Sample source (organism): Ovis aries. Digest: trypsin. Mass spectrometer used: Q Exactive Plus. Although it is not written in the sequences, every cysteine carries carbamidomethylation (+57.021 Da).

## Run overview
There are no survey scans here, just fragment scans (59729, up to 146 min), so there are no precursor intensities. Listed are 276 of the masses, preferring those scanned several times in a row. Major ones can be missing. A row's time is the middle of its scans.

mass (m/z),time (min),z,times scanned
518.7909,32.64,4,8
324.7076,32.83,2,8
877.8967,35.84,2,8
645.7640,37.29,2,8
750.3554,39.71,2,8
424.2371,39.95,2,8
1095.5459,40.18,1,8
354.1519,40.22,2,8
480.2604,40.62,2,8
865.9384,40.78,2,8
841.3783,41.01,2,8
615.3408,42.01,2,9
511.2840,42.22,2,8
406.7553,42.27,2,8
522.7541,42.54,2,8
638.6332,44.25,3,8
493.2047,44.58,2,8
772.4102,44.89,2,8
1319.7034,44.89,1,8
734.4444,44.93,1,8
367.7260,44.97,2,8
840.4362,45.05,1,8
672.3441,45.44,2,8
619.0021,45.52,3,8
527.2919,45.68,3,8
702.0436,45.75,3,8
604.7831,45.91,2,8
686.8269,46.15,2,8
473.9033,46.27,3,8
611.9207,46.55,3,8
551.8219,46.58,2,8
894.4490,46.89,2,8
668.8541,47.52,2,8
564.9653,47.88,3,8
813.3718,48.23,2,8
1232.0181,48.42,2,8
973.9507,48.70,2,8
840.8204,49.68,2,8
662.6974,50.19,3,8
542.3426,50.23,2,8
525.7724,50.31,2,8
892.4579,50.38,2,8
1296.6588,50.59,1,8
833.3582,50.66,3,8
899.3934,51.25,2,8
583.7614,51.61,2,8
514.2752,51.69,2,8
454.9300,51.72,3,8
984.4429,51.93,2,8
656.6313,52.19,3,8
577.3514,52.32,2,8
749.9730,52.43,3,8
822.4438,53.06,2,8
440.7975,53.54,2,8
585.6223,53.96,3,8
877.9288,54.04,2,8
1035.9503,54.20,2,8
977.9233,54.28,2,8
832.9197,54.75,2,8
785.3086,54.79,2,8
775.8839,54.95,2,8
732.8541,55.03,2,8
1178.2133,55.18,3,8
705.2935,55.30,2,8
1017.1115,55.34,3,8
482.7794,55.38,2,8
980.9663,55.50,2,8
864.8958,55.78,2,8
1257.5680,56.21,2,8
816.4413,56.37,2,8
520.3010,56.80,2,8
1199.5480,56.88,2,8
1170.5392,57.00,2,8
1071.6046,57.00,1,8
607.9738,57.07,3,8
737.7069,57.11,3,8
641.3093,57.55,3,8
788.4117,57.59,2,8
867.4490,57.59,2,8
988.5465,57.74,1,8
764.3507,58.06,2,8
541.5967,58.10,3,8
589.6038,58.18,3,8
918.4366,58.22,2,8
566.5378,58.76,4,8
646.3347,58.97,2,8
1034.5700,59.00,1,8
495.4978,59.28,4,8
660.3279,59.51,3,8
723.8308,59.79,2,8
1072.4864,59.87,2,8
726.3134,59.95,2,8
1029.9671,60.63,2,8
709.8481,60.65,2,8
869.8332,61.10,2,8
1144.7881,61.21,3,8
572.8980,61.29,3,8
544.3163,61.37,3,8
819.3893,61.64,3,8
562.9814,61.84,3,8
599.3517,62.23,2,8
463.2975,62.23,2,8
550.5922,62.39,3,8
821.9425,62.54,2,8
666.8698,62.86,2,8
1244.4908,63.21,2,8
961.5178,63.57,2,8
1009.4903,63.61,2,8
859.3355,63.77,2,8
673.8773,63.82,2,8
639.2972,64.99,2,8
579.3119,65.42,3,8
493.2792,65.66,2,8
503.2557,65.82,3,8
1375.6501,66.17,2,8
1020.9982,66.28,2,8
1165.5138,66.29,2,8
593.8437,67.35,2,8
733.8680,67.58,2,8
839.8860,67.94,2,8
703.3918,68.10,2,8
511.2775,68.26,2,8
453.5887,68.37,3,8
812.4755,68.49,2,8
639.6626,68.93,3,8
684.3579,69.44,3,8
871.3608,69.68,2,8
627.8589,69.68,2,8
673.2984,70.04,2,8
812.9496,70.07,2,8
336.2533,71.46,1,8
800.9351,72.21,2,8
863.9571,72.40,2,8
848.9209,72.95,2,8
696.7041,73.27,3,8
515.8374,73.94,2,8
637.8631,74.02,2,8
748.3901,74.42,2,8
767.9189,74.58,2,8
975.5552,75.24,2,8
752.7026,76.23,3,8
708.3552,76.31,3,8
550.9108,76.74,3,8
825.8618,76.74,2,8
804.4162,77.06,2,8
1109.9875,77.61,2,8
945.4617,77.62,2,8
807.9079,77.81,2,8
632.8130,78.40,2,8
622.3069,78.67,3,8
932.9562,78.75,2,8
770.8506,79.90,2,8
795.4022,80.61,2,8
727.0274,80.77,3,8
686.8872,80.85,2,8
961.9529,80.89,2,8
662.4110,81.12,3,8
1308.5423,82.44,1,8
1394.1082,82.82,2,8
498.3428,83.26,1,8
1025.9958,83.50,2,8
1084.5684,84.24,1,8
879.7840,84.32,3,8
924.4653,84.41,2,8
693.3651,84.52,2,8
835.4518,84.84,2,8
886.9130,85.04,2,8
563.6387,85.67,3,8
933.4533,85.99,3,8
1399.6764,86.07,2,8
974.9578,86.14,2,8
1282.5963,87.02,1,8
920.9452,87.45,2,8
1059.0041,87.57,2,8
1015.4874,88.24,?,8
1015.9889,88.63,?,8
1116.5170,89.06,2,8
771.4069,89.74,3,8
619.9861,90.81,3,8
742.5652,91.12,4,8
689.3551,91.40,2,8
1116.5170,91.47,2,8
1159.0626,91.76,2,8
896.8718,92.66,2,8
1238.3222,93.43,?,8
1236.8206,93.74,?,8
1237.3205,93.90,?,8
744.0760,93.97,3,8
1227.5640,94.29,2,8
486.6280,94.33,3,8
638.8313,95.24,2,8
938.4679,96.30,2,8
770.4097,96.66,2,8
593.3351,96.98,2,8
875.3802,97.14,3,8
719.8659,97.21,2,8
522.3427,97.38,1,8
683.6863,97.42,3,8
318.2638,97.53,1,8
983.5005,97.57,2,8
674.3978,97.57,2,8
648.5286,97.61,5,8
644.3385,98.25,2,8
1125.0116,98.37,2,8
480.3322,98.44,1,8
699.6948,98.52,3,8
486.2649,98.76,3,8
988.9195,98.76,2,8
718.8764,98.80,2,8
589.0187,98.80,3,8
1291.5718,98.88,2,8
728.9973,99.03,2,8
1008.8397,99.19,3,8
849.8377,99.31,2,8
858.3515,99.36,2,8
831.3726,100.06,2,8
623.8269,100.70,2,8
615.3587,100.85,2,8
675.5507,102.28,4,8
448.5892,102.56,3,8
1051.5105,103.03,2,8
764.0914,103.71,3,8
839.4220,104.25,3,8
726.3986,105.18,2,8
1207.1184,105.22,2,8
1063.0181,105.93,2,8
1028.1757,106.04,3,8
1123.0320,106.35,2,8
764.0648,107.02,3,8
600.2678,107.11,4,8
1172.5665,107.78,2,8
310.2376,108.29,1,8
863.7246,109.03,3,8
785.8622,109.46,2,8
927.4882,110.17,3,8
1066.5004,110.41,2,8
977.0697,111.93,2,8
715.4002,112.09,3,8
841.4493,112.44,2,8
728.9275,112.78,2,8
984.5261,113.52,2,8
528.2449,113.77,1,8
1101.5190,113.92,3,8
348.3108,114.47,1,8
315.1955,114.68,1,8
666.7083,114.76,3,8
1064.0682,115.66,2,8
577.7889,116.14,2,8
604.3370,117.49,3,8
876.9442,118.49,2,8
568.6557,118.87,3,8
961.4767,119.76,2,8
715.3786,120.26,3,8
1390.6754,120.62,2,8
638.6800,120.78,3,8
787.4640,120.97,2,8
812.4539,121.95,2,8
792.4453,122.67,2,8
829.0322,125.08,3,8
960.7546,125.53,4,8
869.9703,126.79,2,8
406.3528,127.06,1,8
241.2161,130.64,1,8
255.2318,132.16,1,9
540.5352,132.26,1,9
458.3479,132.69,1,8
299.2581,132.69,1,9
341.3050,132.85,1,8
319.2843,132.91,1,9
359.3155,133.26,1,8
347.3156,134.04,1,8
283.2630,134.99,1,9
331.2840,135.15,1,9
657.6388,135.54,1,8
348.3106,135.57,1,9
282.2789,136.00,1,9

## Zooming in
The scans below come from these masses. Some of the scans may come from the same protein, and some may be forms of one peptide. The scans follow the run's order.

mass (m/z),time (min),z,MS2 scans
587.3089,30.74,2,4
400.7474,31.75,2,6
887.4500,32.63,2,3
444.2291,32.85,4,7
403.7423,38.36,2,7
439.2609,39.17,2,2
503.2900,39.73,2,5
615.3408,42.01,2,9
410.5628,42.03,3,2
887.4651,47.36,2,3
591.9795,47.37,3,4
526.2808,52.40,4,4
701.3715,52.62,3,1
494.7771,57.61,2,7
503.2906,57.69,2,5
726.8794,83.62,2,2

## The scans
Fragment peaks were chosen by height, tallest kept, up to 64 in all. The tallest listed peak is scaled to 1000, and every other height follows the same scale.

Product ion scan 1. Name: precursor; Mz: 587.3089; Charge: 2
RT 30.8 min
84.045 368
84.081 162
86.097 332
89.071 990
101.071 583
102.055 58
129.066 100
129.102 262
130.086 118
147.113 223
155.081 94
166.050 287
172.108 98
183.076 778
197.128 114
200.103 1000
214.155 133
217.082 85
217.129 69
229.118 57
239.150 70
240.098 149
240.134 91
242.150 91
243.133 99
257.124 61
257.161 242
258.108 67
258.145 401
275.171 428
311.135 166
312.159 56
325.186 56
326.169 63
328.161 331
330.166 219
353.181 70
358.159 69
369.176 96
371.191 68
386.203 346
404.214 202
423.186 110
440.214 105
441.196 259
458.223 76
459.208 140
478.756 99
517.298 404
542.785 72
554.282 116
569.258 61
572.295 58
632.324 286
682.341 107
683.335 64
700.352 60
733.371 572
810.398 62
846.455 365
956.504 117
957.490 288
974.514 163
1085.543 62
Top candidate: AQQLTDLEQK
Assignment confidence: 99%
Fragment matches:
84.05,immonium E-H2O
84.08,immonium K-NH3
86.10,immonium L/I
101.07,immonium Q
102.06,immonium E
129.10,y1-H2O
130.09,y1-NH3
147.11,y1
172.11,a2
183.08,b2-NH3
200.10,b2
214.16,int(QL-CO)
217.08,int(TD)
229.12,int(DL)
240.10,int(EQ-H2O)
242.15,int(QL)
243.13,int(LE)
257.12,int(QQ)
257.16,y2-H2O
258.11,int(EQ)
258.15,y2-NH3
275.17,y2
311.14,b3-NH3
328.16,b3
330.17,int(LTD)
353.18,int(LEQ-H2O)
358.16,int(DLE)
371.19,int(LEQ)
386.20,y3-H2O
404.21,y3
458.22,int(QLTD)
459.21,int(TDLE)
478.76,y8-H2O^2+
517.30,y4
542.79,y9-H2O^2+
632.32,y5
733.37,y6
846.46,y7
956.50,y8-H2O
957.49,y8-NH3
974.51,y8
1085.54,y9-NH3

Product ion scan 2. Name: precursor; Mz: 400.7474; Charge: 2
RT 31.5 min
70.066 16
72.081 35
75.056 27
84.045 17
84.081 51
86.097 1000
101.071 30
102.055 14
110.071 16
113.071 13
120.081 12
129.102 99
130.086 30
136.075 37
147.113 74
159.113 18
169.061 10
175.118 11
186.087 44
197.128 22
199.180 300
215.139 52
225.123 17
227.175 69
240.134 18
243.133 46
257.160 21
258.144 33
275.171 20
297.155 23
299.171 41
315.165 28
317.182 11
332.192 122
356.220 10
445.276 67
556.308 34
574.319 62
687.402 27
Top candidate: LLEIGQK
Assignment confidence: 99%
Fragment matches:
84.05,immonium E-H2O
84.08,immonium K-NH3
86.10,immonium L/I
101.07,immonium Q
102.06,immonium E
129.10,y1-H2O
130.09,y1-NH3
147.11,y1
186.09,int(GQ)
199.18,a2
215.14,int(LE-CO)
225.12,int(LE-H2O)
227.18,b2
243.13,int(LE)
257.16,y2-H2O
258.14,y2-NH3
275.17,y2
299.17,int(IGQ)
315.17,y3-NH3
332.19,y3
356.22,b3
445.28,y4
556.31,y5-H2O
574.32,y5
687.40,y6

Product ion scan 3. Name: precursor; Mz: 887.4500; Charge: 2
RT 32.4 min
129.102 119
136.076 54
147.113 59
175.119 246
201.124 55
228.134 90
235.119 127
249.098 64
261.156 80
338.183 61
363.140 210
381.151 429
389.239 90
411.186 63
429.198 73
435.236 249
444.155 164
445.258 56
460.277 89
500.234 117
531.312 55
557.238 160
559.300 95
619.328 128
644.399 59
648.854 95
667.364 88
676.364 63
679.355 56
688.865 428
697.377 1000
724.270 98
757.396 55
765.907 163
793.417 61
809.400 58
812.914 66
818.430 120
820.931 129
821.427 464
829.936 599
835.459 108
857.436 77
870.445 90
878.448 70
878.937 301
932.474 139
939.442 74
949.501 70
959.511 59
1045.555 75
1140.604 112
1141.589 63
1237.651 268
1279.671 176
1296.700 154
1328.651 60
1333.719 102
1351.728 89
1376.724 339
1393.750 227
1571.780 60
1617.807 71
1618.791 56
Top candidate: DQHPPHLNPFRPYR
Assignment confidence: 99%
Fragment matches:
136.08,immonium Y
175.12,y1
228.13,int(LN)
235.12,int(HP)
338.18,y2
363.14,b3-H2O
381.15,b3
435.24,y3
445.26,int(PPHL)
559.30,int(PPHLN)
648.85,y10^2+
688.87,y11-NH3^2+
697.38,y11^2+
757.40,y12-NH3^2+
765.91,y12^2+
818.43,y6-NH3
821.43,y13-NH3^2+
829.94,y13^2+
835.46,y6
878.45,prec-H2O^2+
878.94,prec-NH3^2+
932.47,y7-NH3
939.44,b8
949.50,y7
1045.56,y8-NH3
1279.67,y10-NH3
1296.70,y10
1376.72,y11-NH3
1393.75,y11

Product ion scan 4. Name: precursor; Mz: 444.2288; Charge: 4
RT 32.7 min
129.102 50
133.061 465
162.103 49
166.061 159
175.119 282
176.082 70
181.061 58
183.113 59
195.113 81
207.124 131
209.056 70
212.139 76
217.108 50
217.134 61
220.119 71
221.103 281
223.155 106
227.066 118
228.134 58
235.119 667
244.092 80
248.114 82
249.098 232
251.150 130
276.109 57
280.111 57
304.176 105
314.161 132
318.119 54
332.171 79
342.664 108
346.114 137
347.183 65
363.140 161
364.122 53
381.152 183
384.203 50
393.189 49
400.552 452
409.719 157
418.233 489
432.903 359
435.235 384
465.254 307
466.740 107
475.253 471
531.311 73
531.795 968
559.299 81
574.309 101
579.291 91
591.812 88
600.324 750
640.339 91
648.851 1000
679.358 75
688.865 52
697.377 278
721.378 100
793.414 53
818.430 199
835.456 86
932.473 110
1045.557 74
The same neutral mass as scan 3, at another charge and at about the same time. Recurring here: scan 3's b3, y1, y3, y6, y10^2+ and y11^2+.
Top candidate: DQHPPHLNPFRPYR
Assignment confidence: 99%
Fragment matches:
175.12,y1
195.11,int(PP)
207.12,int(HP-CO)
223.16,int(HL-CO)
227.07,b2-NH3
228.13,int(LN)
235.12,int(HP)
244.09,b2
251.15,int(HL)
304.18,int(FR)
332.17,int(HPP)
363.14,b3-H2O
364.12,b3-NH3
381.15,b3
400.55,y9^3+
409.72,y6-NH3^2+
418.23,y6^2+
432.90,y10^3+
435.24,y3
465.25,y11^3+
466.74,y7-NH3^2+
475.25,y7^2+
531.80,y8^2+
559.30,int(PPHLN)
574.31,y4-NH3
591.81,y9-NH3^2+
600.32,y9^2+
640.34,y10-NH3^2+
648.85,y10^2+
688.87,y11-NH3^2+
697.38,y11^2+
721.38,y5-NH3
818.43,y6-NH3
835.46,y6
932.47,y7-NH3
1045.56,y8-NH3

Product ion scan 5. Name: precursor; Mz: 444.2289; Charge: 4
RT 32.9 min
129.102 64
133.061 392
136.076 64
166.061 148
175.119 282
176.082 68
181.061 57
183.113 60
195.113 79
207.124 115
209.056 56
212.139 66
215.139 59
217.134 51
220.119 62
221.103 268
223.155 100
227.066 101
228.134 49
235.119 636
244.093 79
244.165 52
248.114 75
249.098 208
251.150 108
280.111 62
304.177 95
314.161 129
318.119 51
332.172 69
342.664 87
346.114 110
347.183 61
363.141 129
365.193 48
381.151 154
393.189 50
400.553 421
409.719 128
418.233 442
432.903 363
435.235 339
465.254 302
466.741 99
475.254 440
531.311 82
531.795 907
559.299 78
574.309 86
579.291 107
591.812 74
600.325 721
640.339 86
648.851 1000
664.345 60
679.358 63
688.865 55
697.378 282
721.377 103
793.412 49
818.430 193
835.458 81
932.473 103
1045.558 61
Same precursor as scan 4 and at about the same time. The peaks in common include scan 4's y7^2+, y8^2+, y9^2+, y9^3+, y10^2+, y10^3+, y11^2+ and y11^3+.
Top candidate: DQHPPHLNPFRPYR
Assignment confidence: 99%
Fragment matches:
136.08,immonium Y
175.12,y1
195.11,int(PP)
207.12,int(HP-CO)
223.16,int(HL-CO)
227.07,b2-NH3
228.13,int(LN)
235.12,int(HP)
244.09,b2
251.15,int(HL)
304.18,int(FR)
332.17,int(HPP)
363.14,b3-H2O
365.19,int(HLN)
381.15,b3
400.55,y9^3+
409.72,y6-NH3^2+
418.23,y6^2+
432.90,y10^3+
435.24,y3
465.25,y11^3+
466.74,y7-NH3^2+
475.25,y7^2+
531.80,y8^2+
559.30,int(PPHLN)
574.31,y4-NH3
591.81,y9-NH3^2+
600.33,y9^2+
640.34,y10-NH3^2+
648.85,y10^2+
688.87,y11-NH3^2+
697.38,y11^2+
721.38,y5-NH3
818.43,y6-NH3
835.46,y6
932.47,y7-NH3
1045.56,y8-NH3

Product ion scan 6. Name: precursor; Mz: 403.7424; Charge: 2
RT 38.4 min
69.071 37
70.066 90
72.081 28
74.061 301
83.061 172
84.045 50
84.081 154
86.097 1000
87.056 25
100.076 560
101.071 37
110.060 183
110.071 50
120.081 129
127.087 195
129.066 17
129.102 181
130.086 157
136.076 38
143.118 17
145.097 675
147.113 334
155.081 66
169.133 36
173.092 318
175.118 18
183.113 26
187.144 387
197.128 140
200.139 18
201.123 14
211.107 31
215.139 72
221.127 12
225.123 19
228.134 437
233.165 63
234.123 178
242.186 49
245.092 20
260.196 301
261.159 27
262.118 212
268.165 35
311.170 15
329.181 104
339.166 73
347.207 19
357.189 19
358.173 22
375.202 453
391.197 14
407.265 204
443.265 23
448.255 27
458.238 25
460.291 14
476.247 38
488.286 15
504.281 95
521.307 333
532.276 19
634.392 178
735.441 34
Top candidate: ATINFLK
Assignment confidence: 99%
Fragment matches:
74.06,immonium T
84.08,immonium K-NH3
86.10,immonium L/I
87.06,immonium N
120.08,immonium F
129.10,y1-H2O
130.09,y1-NH3
145.10,a2
147.11,y1
155.08,b2-H2O
173.09,b2
187.14,int(TI-CO)
197.13,int(TI-H2O)
200.14,int(IN-CO)
215.14,int(TI)
228.13,int(IN)
234.12,int(NF-CO)
242.19,y2-H2O
260.20,y2
261.16,y4^2+
262.12,int(NF)
268.17,b3-H2O
311.17,int(TIN-H2O)
329.18,int(TIN)
375.20,int(INF)
407.27,y3
476.25,int(TINF)
488.29,int(INFL)
504.28,y4-NH3
521.31,y4
634.39,y5
735.44,y6

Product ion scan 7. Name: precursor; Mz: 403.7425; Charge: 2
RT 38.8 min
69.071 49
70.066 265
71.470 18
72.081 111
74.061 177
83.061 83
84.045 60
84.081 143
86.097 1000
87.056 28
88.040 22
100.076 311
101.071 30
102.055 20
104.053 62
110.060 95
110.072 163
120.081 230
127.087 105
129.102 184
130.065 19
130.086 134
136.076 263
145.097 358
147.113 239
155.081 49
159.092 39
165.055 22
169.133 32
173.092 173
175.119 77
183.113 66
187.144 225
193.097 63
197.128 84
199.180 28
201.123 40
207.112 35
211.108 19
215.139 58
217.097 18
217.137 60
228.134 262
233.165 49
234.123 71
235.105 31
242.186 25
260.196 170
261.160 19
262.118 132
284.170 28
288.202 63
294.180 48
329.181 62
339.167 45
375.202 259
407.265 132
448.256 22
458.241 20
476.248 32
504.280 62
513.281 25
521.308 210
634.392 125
Same precursor as scan 6 and at about the same time. Shared peaks include that scan's b2, y1, y2, y3, y4, y4^2+ and y5.
Top candidate: ATINFLK
Assignment confidence: 98%
Fragment matches:
74.06,immonium T
84.08,immonium K-NH3
86.10,immonium L/I
87.06,immonium N
120.08,immonium F
129.10,y1-H2O
130.09,y1-NH3
145.10,a2
147.11,y1
155.08,b2-H2O
173.09,b2
187.14,int(TI-CO)
197.13,int(TI-H2O)
215.14,int(TI)
228.13,int(IN)
234.12,int(NF-CO)
242.19,y2-H2O
260.20,y2
261.16,y4^2+
262.12,int(NF)
329.18,int(TIN)
375.20,int(INF)
407.27,y3
476.25,int(TINF)
504.28,y4-NH3
521.31,y4
634.39,y5

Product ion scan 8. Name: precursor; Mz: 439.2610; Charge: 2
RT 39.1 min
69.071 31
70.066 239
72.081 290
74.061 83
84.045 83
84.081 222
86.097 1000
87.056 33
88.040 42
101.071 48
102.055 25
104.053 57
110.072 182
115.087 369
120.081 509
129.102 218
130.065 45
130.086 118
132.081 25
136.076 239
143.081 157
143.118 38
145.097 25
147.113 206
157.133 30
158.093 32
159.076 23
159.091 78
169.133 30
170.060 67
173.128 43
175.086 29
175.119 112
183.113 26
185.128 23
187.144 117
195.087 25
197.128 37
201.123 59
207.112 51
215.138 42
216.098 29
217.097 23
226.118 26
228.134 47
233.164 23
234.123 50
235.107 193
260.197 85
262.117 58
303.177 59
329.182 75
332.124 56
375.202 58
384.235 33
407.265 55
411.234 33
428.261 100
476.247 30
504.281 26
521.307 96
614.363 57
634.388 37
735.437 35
Against scan 7, this peptide measures about 71.04 Da heavier. Recurring here: that scan's y1, y2, y3, y4 and y5.
Top candidate: AATINFLK
Assignment confidence: 99%
Fragment matches:
74.06,immonium T
84.08,immonium K-NH3
86.10,immonium L/I
87.06,immonium N
115.09,a2
120.08,immonium F
129.10,y1-H2O
130.09,y1-NH3
143.08,b2
147.11,y1
187.14,int(TI-CO)
197.13,int(TI-H2O)
215.14,int(TI)
226.12,b3-H2O
228.13,int(IN)
234.12,int(NF-CO)
260.20,y2
262.12,int(NF)
329.18,int(TIN)
375.20,int(INF)
407.27,y3
476.25,int(TINF)
504.28,y4-NH3
521.31,y4
634.39,y5
735.44,y6

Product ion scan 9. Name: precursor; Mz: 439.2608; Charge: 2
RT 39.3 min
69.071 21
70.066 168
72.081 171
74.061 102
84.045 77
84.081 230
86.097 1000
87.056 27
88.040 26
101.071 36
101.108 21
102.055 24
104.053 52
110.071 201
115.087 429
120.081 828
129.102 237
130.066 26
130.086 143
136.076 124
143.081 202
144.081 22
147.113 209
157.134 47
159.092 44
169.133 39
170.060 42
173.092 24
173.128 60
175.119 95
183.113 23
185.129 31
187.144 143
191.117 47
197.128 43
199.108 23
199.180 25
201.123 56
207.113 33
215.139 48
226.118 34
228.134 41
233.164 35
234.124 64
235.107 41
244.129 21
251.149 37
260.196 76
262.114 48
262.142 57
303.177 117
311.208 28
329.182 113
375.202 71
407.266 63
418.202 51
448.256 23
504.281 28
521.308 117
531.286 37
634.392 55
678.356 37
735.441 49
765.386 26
Same precursor as scan 8 and at about the same time. The peaks in common include that scan's b2, y1, y2, y3, y4, y5 and y6.
Top candidate: AATINFLK
Assignment confidence: 99%
Fragment matches:
74.06,immonium T
84.08,immonium K-NH3
86.10,immonium L/I
87.06,immonium N
101.11,immonium K
115.09,a2
120.08,immonium F
129.10,y1-H2O
130.09,y1-NH3
143.08,b2
147.11,y1
173.09,int(AT)
187.14,int(TI-CO)
197.13,int(TI-H2O)
215.14,int(TI)
226.12,b3-H2O
228.13,int(IN)
244.13,b3
260.20,y2
329.18,int(TIN)
375.20,int(INF)
407.27,y3
504.28,y4-NH3
521.31,y4
634.39,y5
735.44,y6

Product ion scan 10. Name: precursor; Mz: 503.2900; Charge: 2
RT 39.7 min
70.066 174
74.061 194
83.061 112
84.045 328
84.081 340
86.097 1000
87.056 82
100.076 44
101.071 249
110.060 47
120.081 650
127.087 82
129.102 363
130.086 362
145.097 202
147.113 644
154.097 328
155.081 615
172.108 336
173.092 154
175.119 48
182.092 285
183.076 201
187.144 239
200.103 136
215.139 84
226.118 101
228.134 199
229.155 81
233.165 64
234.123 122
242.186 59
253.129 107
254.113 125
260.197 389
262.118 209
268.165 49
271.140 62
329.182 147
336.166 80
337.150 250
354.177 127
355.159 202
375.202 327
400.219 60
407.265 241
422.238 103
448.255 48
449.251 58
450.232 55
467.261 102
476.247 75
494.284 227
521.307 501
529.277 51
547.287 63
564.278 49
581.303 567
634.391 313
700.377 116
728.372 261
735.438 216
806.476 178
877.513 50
Compared with scan 8, the neutral mass is about 128.06 Da heavier. The peaks in common include scan 8's y1, y2, y3, y4, y5 and y6. Moved by the same mass: scan 8's b2 to 271.14 (b3 here).
Top candidate: QAATINFLK
Assignment confidence: 99%
Fragment matches:
74.06,immonium T
84.05,immonium Q-NH3
84.08,immonium K-NH3
86.10,immonium L/I
87.06,immonium N
101.07,a1
120.08,immonium F
129.10,y1-H2O
130.09,y1-NH3
145.10,int(AT-CO)
147.11,y1
155.08,int(AT-H2O)
172.11,a2
173.09,int(AT)
182.09,b2-H2O
183.08,b2-NH3
187.14,int(TI-CO)
200.10,b2
215.14,int(TI)
228.13,int(IN)
234.12,int(NF-CO)
242.19,y2-H2O
253.13,b3-H2O
254.11,b3-NH3
260.20,y2
262.12,int(NF)
271.14,b3
329.18,int(TIN)
354.18,b4-H2O
355.16,b4-NH3
375.20,int(INF)
400.22,int(ATIN)
407.27,y3
467.26,b5-H2O
476.25,int(TINF)
494.28,prec-H2O^2+
521.31,y4
581.30,b6-H2O
634.39,y5
728.37,b7-H2O
735.44,y6
806.48,y7
877.51,y8

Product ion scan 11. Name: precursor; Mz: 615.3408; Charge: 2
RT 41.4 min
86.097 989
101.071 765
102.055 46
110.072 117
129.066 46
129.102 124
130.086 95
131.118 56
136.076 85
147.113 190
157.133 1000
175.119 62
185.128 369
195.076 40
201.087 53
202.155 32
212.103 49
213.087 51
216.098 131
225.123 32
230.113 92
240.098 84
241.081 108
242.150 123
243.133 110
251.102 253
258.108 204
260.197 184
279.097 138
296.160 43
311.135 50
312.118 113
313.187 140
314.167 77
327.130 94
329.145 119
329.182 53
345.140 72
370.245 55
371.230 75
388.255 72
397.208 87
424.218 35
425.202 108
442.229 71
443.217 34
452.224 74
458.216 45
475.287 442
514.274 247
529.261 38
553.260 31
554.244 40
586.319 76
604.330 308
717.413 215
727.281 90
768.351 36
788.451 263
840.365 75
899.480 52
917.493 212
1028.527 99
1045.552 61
Top candidate: ALQEALESQLK
Assignment confidence: 99%
Fragment matches:
86.10,immonium L/I
101.07,immonium Q
102.06,immonium E
129.10,y1-H2O
130.09,y1-NH3
147.11,y1
157.13,a2
185.13,b2
201.09,int(EA)
216.10,int(SQ)
225.12,int(LE-H2O)
230.11,int(QE-CO)
240.10,int(QE-H2O)
242.15,int(LQ)
243.13,int(LE)
258.11,int(QE)
260.20,y2
296.16,b3-NH3
311.14,int(QEA-H2O)
313.19,b3
327.13,int(ESQ-H2O)
329.15,int(QEA)
329.18,int(SQL)
345.14,int(ESQ)
370.25,y3-H2O
371.23,y3-NH3
388.26,y3
424.22,b4-H2O
425.20,b4-NH3
442.23,b4
475.29,y4
514.27,y9-H2O^2+
586.32,y5-H2O
604.33,y5
717.41,y6
788.45,y7
899.48,y8-H2O
917.49,y8
1028.53,y9-NH3
1045.55,y9

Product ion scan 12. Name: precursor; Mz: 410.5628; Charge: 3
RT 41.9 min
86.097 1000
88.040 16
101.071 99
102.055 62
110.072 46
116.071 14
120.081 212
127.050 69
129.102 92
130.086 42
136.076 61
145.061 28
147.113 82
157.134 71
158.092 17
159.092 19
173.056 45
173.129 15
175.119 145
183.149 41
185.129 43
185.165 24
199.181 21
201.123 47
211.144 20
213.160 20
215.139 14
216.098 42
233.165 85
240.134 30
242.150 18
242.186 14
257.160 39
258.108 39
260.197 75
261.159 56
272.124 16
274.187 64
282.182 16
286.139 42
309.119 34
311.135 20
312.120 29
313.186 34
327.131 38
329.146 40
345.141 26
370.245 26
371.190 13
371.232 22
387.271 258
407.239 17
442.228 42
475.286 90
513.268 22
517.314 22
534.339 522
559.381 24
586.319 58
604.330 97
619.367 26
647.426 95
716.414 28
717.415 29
Same neutral mass as scan 11, in a different charge state and at about the same time. Shared peaks include that scan's b2, b3, b4, y1, y2, y4, y5 and y6.
Top candidate: ALQEALESQLK
Assignment confidence: 99%
Fragment matches:
86.10,immonium L/I
101.07,immonium Q
102.06,immonium E
129.10,y1-H2O
130.09,y1-NH3
147.11,y1
157.13,a2
185.13,b2
242.19,y2-H2O
260.20,y2
311.14,int(QEA-H2O)
313.19,b3
327.13,int(ESQ-H2O)
329.15,int(QEA)
345.14,int(ESQ)
370.25,y3-H2O
371.19,int(LQE)
371.23,y3-NH3
442.23,b4
475.29,y4
513.27,b5
586.32,y5-H2O
604.33,y5
717.42,y6
Probable second peptide in the scan: GDIFLVR, charge 2, m/z 410.24; its peaks: b2 173.06, y1 175.12, y2 274.19, b3 286.14, y3 387.27, y4 534.34, y5 647.43

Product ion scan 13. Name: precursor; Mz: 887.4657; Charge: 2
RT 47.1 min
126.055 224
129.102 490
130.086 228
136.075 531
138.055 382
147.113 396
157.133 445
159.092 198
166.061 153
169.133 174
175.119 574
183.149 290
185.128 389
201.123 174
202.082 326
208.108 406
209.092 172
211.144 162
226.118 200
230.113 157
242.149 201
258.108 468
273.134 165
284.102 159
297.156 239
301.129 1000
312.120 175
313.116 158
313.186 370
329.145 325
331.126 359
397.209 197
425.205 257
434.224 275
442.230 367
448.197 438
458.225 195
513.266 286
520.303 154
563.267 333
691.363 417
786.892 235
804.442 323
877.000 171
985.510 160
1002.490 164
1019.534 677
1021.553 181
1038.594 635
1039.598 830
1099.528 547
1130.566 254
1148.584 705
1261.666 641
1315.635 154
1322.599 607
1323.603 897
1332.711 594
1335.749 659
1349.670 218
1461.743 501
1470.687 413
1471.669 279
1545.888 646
Compared with scan 11, the neutral mass is about 544.25 Da heavier. Recurring here: scan 11's b2, b3, b4 and y1. Shifted by that mass: scan 11's y2 to 804.44 (y7 here), y4 to 1019.53 (y9 here), y5 to 1148.58 (y10 here), y6 to 1261.67 (y11 here), y7 to 1332.71 (y12 here).
Top candidate: ALQEALESQLKETADK
Assignment confidence: 99%
Fragment matches:
129.10,y1-H2O
130.09,y1-NH3
147.11,y1
157.13,a2
185.13,b2
313.19,b3
329.15,int(QEA)
425.21,b4-NH3
434.22,y4
442.23,b4
458.23,int(LESQ)
513.27,b5
563.27,y5
691.36,y6
786.89,y14-NH3^2+
804.44,y7
1019.53,y9
1130.57,y10-H2O
1148.58,y10
1261.67,y11
1332.71,y12
1461.74,y13

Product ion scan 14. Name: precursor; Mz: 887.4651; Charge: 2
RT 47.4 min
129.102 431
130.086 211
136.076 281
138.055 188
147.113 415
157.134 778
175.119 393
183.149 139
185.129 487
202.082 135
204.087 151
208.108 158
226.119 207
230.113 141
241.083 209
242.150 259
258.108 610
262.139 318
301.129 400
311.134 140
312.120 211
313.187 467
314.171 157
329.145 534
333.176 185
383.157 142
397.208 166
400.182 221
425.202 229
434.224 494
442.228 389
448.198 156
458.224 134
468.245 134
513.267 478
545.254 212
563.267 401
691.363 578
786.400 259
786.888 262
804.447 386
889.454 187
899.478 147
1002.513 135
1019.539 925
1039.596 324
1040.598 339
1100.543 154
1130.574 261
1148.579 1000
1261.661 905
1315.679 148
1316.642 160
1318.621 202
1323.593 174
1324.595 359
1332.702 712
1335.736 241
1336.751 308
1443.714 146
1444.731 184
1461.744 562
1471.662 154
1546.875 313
The same precursor as scan 13 and at about the same time. Shared peaks include scan 13's y5, y6, y7, y9, y10, y11, y12 and y13.
Top candidate: ALQEALESQLKETADK
Assignment confidence: 99%
Fragment matches:
129.10,y1-H2O
130.09,y1-NH3
147.11,y1
157.13,a2
185.13,b2
230.11,int(QE-CO)
242.15,int(LQ)
258.11,int(QE)
262.14,y2
311.13,int(QEA-H2O)
313.19,b3
314.17,int(EAL)
329.15,int(QEA)
333.18,y3
425.20,b4-NH3
434.22,y4
442.23,b4
458.22,int(LESQ)
513.27,b5
545.25,y5-H2O
563.27,y5
691.36,y6
786.40,y14-H2O^2+
786.89,y14-NH3^2+
804.45,y7
1002.51,y9-NH3
1019.54,y9
1130.57,y10-H2O
1148.58,y10
1261.66,y11
1315.68,y12-NH3
1332.70,y12
1461.74,y13

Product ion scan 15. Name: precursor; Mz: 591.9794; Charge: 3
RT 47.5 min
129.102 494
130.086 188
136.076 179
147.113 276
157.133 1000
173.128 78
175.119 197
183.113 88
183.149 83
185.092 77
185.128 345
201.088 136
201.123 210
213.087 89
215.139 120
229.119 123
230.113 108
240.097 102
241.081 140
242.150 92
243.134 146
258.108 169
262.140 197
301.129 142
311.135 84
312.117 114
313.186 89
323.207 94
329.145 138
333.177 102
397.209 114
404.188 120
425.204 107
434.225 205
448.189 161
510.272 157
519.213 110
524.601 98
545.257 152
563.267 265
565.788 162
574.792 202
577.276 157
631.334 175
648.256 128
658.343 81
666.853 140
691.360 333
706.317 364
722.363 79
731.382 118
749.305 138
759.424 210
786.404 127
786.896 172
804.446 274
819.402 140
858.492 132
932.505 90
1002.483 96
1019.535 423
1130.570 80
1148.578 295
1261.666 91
The same neutral mass as scan 13, at another charge and at about the same time. Shared peaks include scan 13's y1, y4, y5, y6, y7, y9, y10 and y11.
Top candidate: ALQEALESQLKETADK
Assignment confidence: 99%
Fragment matches:
129.10,y1-H2O
130.09,y1-NH3
147.11,y1
157.13,a2
185.13,b2
201.09,int(EA)
215.14,int(LE-CO)
230.11,int(QE-CO)
240.10,int(QE-H2O)
242.15,int(LQ)
243.13,int(LE)
258.11,int(QE)
262.14,y2
311.14,int(QEA-H2O)
313.19,b3
329.15,int(QEA)
333.18,y3
425.20,b4-NH3
434.23,y4
510.27,y9^2+
545.26,y5-H2O
563.27,y5
565.79,y10-H2O^2+
574.79,y10^2+
631.33,y11^2+
658.34,y12-NH3^2+
666.85,y12^2+
691.36,y6
722.36,y13-H2O^2+
731.38,y13^2+
786.40,y14-H2O^2+
786.90,y14-NH3^2+
804.45,y7
932.51,y8
1019.54,y9
1130.57,y10-H2O
1148.58,y10
1261.67,y11

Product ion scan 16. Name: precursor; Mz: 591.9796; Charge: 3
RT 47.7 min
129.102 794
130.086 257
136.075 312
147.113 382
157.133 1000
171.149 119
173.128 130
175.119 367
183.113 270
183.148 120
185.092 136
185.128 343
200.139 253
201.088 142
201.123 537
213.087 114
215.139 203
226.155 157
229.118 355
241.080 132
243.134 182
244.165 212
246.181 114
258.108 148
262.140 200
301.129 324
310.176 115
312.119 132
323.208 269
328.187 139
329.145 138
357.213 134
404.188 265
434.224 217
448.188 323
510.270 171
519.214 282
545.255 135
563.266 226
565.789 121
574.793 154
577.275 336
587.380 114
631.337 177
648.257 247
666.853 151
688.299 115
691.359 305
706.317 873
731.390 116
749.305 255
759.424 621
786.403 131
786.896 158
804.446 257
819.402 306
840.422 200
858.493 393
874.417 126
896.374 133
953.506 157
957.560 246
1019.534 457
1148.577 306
Same neutral mass as scan 13, in a different charge state. Recurring here: that scan's b2, y1, y4, y5, y6, y7, y9 and y10.
Top candidate: ALQEALESQLKETADK
Assignment confidence: 99%
Fragment matches:
129.10,y1-H2O
130.09,y1-NH3
147.11,y1
157.13,a2
185.13,b2
262.14,y2
329.15,int(QEA)
434.22,y4
510.27,y9^2+
545.26,y5-H2O
563.27,y5
565.79,y10-H2O^2+
574.79,y10^2+
631.34,y11^2+
666.85,y12^2+
691.36,y6
786.40,y14-H2O^2+
786.90,y14-NH3^2+
804.45,y7
1019.53,y9
1148.58,y10

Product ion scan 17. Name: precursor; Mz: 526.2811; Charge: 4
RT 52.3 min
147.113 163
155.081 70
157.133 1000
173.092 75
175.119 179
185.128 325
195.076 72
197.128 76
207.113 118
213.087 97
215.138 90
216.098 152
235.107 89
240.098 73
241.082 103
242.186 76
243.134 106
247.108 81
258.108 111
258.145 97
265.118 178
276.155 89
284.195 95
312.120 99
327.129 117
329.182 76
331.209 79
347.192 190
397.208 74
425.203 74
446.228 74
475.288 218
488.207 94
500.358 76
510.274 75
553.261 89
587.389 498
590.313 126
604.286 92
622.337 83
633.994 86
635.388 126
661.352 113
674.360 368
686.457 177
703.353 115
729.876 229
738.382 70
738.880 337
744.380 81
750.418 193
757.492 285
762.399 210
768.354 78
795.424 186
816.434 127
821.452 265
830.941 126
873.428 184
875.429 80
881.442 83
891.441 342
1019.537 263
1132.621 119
Against scan 16, the neutral mass is about 328.18 Da heavier. Shared peaks include scan 16's b2 and y1. Moved by the same mass: that scan's y2 to 590.31 (y5 here), y4 to 762.40 (y7 here), y5 to 891.44 (y8 here), y6 to 1019.54 (y9 here), y7 to 1132.62 (y10 here).
Top candidate: ALQEALESQLKETADKAEK
Assignment confidence: 99%
Fragment matches:
147.11,y1
155.08,int(TA-H2O)
157.13,a2
173.09,int(TA)
185.13,b2
215.14,int(LE-CO)
216.10,int(SQ)
240.10,int(QE-H2O)
242.19,int(LK)
243.13,int(LE)
258.11,int(QE)
258.15,y2-H2O
276.16,y2
329.18,y3-H2O
347.19,y3
425.20,b4-NH3
446.23,y8^2+
475.29,y4
510.27,y9^2+
590.31,y5
661.35,y6
674.36,y12^2+
729.88,y13-H2O^2+
738.88,y13^2+
762.40,y7
795.42,y14^2+
830.94,y15^2+
873.43,y8-H2O
891.44,y8
1019.54,y9
1132.62,y10

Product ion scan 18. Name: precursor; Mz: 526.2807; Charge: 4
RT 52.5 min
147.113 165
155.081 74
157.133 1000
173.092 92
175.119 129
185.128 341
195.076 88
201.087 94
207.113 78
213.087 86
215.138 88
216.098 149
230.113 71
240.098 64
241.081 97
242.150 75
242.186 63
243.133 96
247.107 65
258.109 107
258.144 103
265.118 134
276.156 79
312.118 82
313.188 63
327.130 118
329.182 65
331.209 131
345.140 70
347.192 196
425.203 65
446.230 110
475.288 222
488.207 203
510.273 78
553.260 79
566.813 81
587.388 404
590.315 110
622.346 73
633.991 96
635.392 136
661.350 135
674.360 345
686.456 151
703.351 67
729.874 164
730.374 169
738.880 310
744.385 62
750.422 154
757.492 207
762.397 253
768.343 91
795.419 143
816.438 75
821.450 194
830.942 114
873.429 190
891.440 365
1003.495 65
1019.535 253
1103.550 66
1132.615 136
Same precursor as scan 17 and at about the same time. The peaks in common include that scan's y8, y9, y9^2+, y10, y12^2+, y13^2+, y14^2+ and y15^2+.
Top candidate: ALQEALESQLKETADKAEK
Assignment confidence: 99%
Fragment matches:
147.11,y1
155.08,int(TA-H2O)
157.13,a2
173.09,int(TA)
185.13,b2
201.09,int(EA)
215.14,int(LE-CO)
216.10,int(SQ)
230.11,int(QE-CO)
240.10,int(QE-H2O)
242.15,int(LQ)
242.19,int(LK)
243.13,int(LE)
258.11,int(QE)
258.14,y2-H2O
276.16,y2
313.19,b3
327.13,int(ESQ-H2O)
329.18,y3-H2O
345.14,int(ESQ)
347.19,y3
425.20,b4-NH3
475.29,y4
510.27,y9^2+
566.81,y10^2+
590.32,y5
661.35,y6
674.36,y12^2+
729.87,y13-H2O^2+
730.37,y13-NH3^2+
738.88,y13^2+
744.39,y7-H2O
762.40,y7
795.42,y14^2+
830.94,y15^2+
873.43,y8-H2O
891.44,y8
1019.54,y9
1132.62,y10
Probable second peptide in the scan: RDESPPLAHWQETLDVGR, charge 4, m/z 527.27; its peaks: y1 175.12, y3 331.21, b4 488.21, b9 1003.50, y9 1103.55

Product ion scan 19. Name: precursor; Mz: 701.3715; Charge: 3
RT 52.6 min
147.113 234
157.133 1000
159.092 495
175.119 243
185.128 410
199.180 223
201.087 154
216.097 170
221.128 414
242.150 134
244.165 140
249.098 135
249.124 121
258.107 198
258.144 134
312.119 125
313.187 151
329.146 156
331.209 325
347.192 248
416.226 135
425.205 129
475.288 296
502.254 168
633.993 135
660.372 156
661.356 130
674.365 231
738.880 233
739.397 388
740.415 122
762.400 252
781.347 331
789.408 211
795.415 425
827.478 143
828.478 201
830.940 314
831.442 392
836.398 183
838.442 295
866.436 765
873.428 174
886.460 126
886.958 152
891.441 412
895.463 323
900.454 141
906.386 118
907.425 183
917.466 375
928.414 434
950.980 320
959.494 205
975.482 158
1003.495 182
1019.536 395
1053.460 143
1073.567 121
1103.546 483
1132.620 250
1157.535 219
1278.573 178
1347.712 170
Same neutral mass as scan 18, in a different charge state and at about the same time. Recurring here: scan 18's y7, y8, y9, y10, y12^2+, y13^2+, y14^2+ and y15^2+.
Top candidate: ALQEALESQLKETADKAEK
Assignment confidence: 99%
Fragment matches:
147.11,y1
157.13,a2
185.13,b2
201.09,int(EA)
216.10,int(SQ)
242.15,int(LQ)
258.11,int(QE)
258.14,y2-H2O
313.19,b3
329.15,int(QEA)
347.19,y3
425.21,b4-NH3
475.29,y4
661.36,y6
674.37,y12^2+
738.88,y13^2+
762.40,y7
795.42,y14^2+
830.94,y15^2+
831.44,y15^2+ iso1
873.43,y8-H2O
886.46,y16-H2O^2+
886.96,y16-H2O^2+ iso1
891.44,y8
895.46,y16^2+
950.98,y17-NH3^2+
959.49,y17^2+
1019.54,y9
1132.62,y10
1347.71,y12

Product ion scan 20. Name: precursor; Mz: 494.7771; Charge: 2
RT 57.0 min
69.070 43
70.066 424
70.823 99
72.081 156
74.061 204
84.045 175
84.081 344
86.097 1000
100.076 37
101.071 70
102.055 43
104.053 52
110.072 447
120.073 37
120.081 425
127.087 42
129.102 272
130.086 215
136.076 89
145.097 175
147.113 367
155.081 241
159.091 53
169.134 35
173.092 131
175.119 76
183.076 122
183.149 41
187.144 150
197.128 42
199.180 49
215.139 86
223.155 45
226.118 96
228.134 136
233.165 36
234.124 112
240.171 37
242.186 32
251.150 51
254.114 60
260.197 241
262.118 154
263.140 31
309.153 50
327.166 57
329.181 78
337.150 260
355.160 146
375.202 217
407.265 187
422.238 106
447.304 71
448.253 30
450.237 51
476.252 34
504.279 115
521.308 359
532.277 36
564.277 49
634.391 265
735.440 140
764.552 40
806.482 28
Relative to scan 10, this peptide measures about 17.03 Da lighter. Shared peaks include that scan's y1, y2, y3, y4, y5, y6 and y7. Shifted by that mass: scan 10's b2 to 183.08, b3 to 254.11.
Top candidate: [Gln->pyro-Glu]-QAATINFLK
Assignment confidence: 99%
Fragment matches:
74.06,immonium T
84.05,a1
84.08,immonium K-NH3
86.10,immonium L/I
101.07,immonium Q
120.08,immonium F
129.10,y1-H2O
130.09,y1-NH3
145.10,int(AT-CO)
147.11,y1
155.08,a2
173.09,int(AT)
183.08,b2
187.14,int(TI-CO)
197.13,int(TI-H2O)
215.14,int(TI)
226.12,a3
228.13,int(IN)
234.12,int(NF-CO)
242.19,y2-H2O
254.11,b3
260.20,y2
262.12,int(NF)
327.17,a4
329.18,int(TIN)
337.15,b4-H2O
355.16,b4
375.20,int(INF)
407.27,y3
450.24,b5-H2O
476.25,int(TINF)
504.28,y4-NH3
521.31,y4
564.28,b6-H2O
634.39,y5
735.44,y6
806.48,y7

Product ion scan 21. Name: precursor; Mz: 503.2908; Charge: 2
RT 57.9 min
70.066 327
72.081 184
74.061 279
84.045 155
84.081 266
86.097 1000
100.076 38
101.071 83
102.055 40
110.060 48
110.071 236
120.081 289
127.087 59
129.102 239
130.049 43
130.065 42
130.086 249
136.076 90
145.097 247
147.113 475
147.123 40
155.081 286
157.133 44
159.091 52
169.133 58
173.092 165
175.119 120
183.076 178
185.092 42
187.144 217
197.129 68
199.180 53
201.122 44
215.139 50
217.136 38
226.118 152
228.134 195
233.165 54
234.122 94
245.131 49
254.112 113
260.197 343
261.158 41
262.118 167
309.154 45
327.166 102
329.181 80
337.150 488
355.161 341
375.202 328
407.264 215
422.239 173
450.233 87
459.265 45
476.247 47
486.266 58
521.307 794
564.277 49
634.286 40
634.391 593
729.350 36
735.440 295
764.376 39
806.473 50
The same precursor as scan 10, but 18 min later. Shared peaks include that scan's y1, y2, y3, y4, y5, y6 and y7.
Top candidate: QAATINFLK
Assignment confidence: 99%
Fragment matches:
74.06,immonium T
84.05,immonium Q-NH3
84.08,immonium K-NH3
86.10,immonium L/I
101.07,a1
120.08,immonium F
129.10,y1-H2O
130.09,y1-NH3
145.10,int(AT-CO)
147.11,y1
155.08,int(AT-H2O)
173.09,int(AT)
183.08,b2-NH3
187.14,int(TI-CO)
197.13,int(TI-H2O)
215.14,int(TI)
228.13,int(IN)
234.12,int(NF-CO)
254.11,b3-NH3
260.20,y2
261.16,y4^2+
262.12,int(NF)
329.18,int(TIN)
355.16,b4-NH3
375.20,int(INF)
407.26,y3
476.25,int(TINF)
521.31,y4
634.39,y5
729.35,b7-NH3
735.44,y6
806.47,y7

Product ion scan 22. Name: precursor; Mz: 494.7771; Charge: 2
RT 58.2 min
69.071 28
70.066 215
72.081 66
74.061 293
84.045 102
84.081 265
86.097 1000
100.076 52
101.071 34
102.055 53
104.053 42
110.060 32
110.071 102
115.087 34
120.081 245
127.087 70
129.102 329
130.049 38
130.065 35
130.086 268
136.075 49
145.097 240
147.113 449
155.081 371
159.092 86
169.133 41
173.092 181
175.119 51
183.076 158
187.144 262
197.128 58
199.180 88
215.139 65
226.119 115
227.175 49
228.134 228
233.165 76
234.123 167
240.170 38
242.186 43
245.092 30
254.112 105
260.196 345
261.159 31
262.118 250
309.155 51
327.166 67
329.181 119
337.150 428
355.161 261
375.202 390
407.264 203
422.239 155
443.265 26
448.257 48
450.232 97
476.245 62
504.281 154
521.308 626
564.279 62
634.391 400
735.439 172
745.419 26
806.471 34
Same precursor as scan 20. Recurring here: that scan's b4, y1, y2, y3, y4, y5, y6 and y7.
Top candidate: [Gln->pyro-Glu]-QAATINFLK
Assignment confidence: 99%
Fragment matches:
74.06,immonium T
84.05,a1
84.08,immonium K-NH3
86.10,immonium L/I
101.07,immonium Q
120.08,immonium F
129.10,y1-H2O
130.09,y1-NH3
145.10,int(AT-CO)
147.11,y1
155.08,a2
173.09,int(AT)
183.08,b2
187.14,int(TI-CO)
197.13,int(TI-H2O)
215.14,int(TI)
226.12,a3
228.13,int(IN)
234.12,int(NF-CO)
242.19,y2-H2O
254.11,b3
260.20,y2
261.16,y4^2+
262.12,int(NF)
327.17,a4
329.18,int(TIN)
337.15,b4-H2O
355.16,b4
375.20,int(INF)
407.26,y3
450.23,b5-H2O
504.28,y4-NH3
521.31,y4
564.28,b6-H2O
634.39,y5
735.44,y6
806.47,y7

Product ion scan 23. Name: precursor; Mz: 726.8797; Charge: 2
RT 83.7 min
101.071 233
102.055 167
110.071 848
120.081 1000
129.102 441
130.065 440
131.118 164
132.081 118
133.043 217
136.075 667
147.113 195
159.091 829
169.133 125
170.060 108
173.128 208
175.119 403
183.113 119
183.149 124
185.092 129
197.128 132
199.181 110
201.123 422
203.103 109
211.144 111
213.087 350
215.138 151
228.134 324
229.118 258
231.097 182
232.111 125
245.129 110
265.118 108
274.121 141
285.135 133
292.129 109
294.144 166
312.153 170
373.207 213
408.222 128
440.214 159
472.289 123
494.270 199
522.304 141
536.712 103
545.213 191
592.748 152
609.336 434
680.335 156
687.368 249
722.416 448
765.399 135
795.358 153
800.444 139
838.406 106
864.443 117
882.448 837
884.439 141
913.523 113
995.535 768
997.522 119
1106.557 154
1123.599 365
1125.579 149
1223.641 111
Top candidate: ETVQLCLSTVFR
Assignment confidence: 99%
Fragment matches:
101.07,immonium Q
102.06,a1
120.08,immonium F
133.04,immonium C(cam)
175.12,y1
203.10,a2
213.09,b2-H2O
231.10,b2
312.15,b3-H2O
440.21,b4-H2O
522.30,y4
609.34,y5
722.42,y6
864.44,y7-H2O
882.45,y7
995.54,y8
1106.56,y9-NH3
1123.60,y9

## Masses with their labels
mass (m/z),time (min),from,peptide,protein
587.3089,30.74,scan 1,AQQLTDLEQK,LUZP2
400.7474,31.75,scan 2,LLEIGQK,LUZP2
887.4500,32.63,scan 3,DQHPPHLNPFRPYR,LUZP2
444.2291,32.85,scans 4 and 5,DQHPPHLNPFRPYR,LUZP2
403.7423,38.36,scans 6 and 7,ATINFLK,LUZP2
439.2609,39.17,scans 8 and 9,AATINFLK,LUZP2
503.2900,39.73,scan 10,QAATINFLK,LUZP2
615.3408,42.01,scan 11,ALQEALESQLK,LUZP2
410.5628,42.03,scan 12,ALQEALESQLK,LUZP2
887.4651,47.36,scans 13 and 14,ALQEALESQLKETADK,LUZP2
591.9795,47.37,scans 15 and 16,ALQEALESQLKETADK,LUZP2
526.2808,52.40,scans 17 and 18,ALQEALESQLKETADKAEK,LUZP2
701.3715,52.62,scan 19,ALQEALESQLKETADKAEK,LUZP2
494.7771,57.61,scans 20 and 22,[Gln->pyro-Glu]-QAATINFLK,LUZP2
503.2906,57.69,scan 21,QAATINFLK,LUZP2
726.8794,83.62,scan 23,ETVQLCLSTVFR,LUZP2

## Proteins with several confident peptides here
- Scans 1, 2, 3, 4, 5, 6, 7, 8, 9, 10, 11, 12, 13, 14, 15, 16, 17, 18, 19, 20, 21, 22 and 23: 10 peptides of Leucine zipper protein 2 (LUZP2, A0AC11CNN8). These scans cover residues 76-82, 89-116, 175-184 and 208-233 of its 350 residues.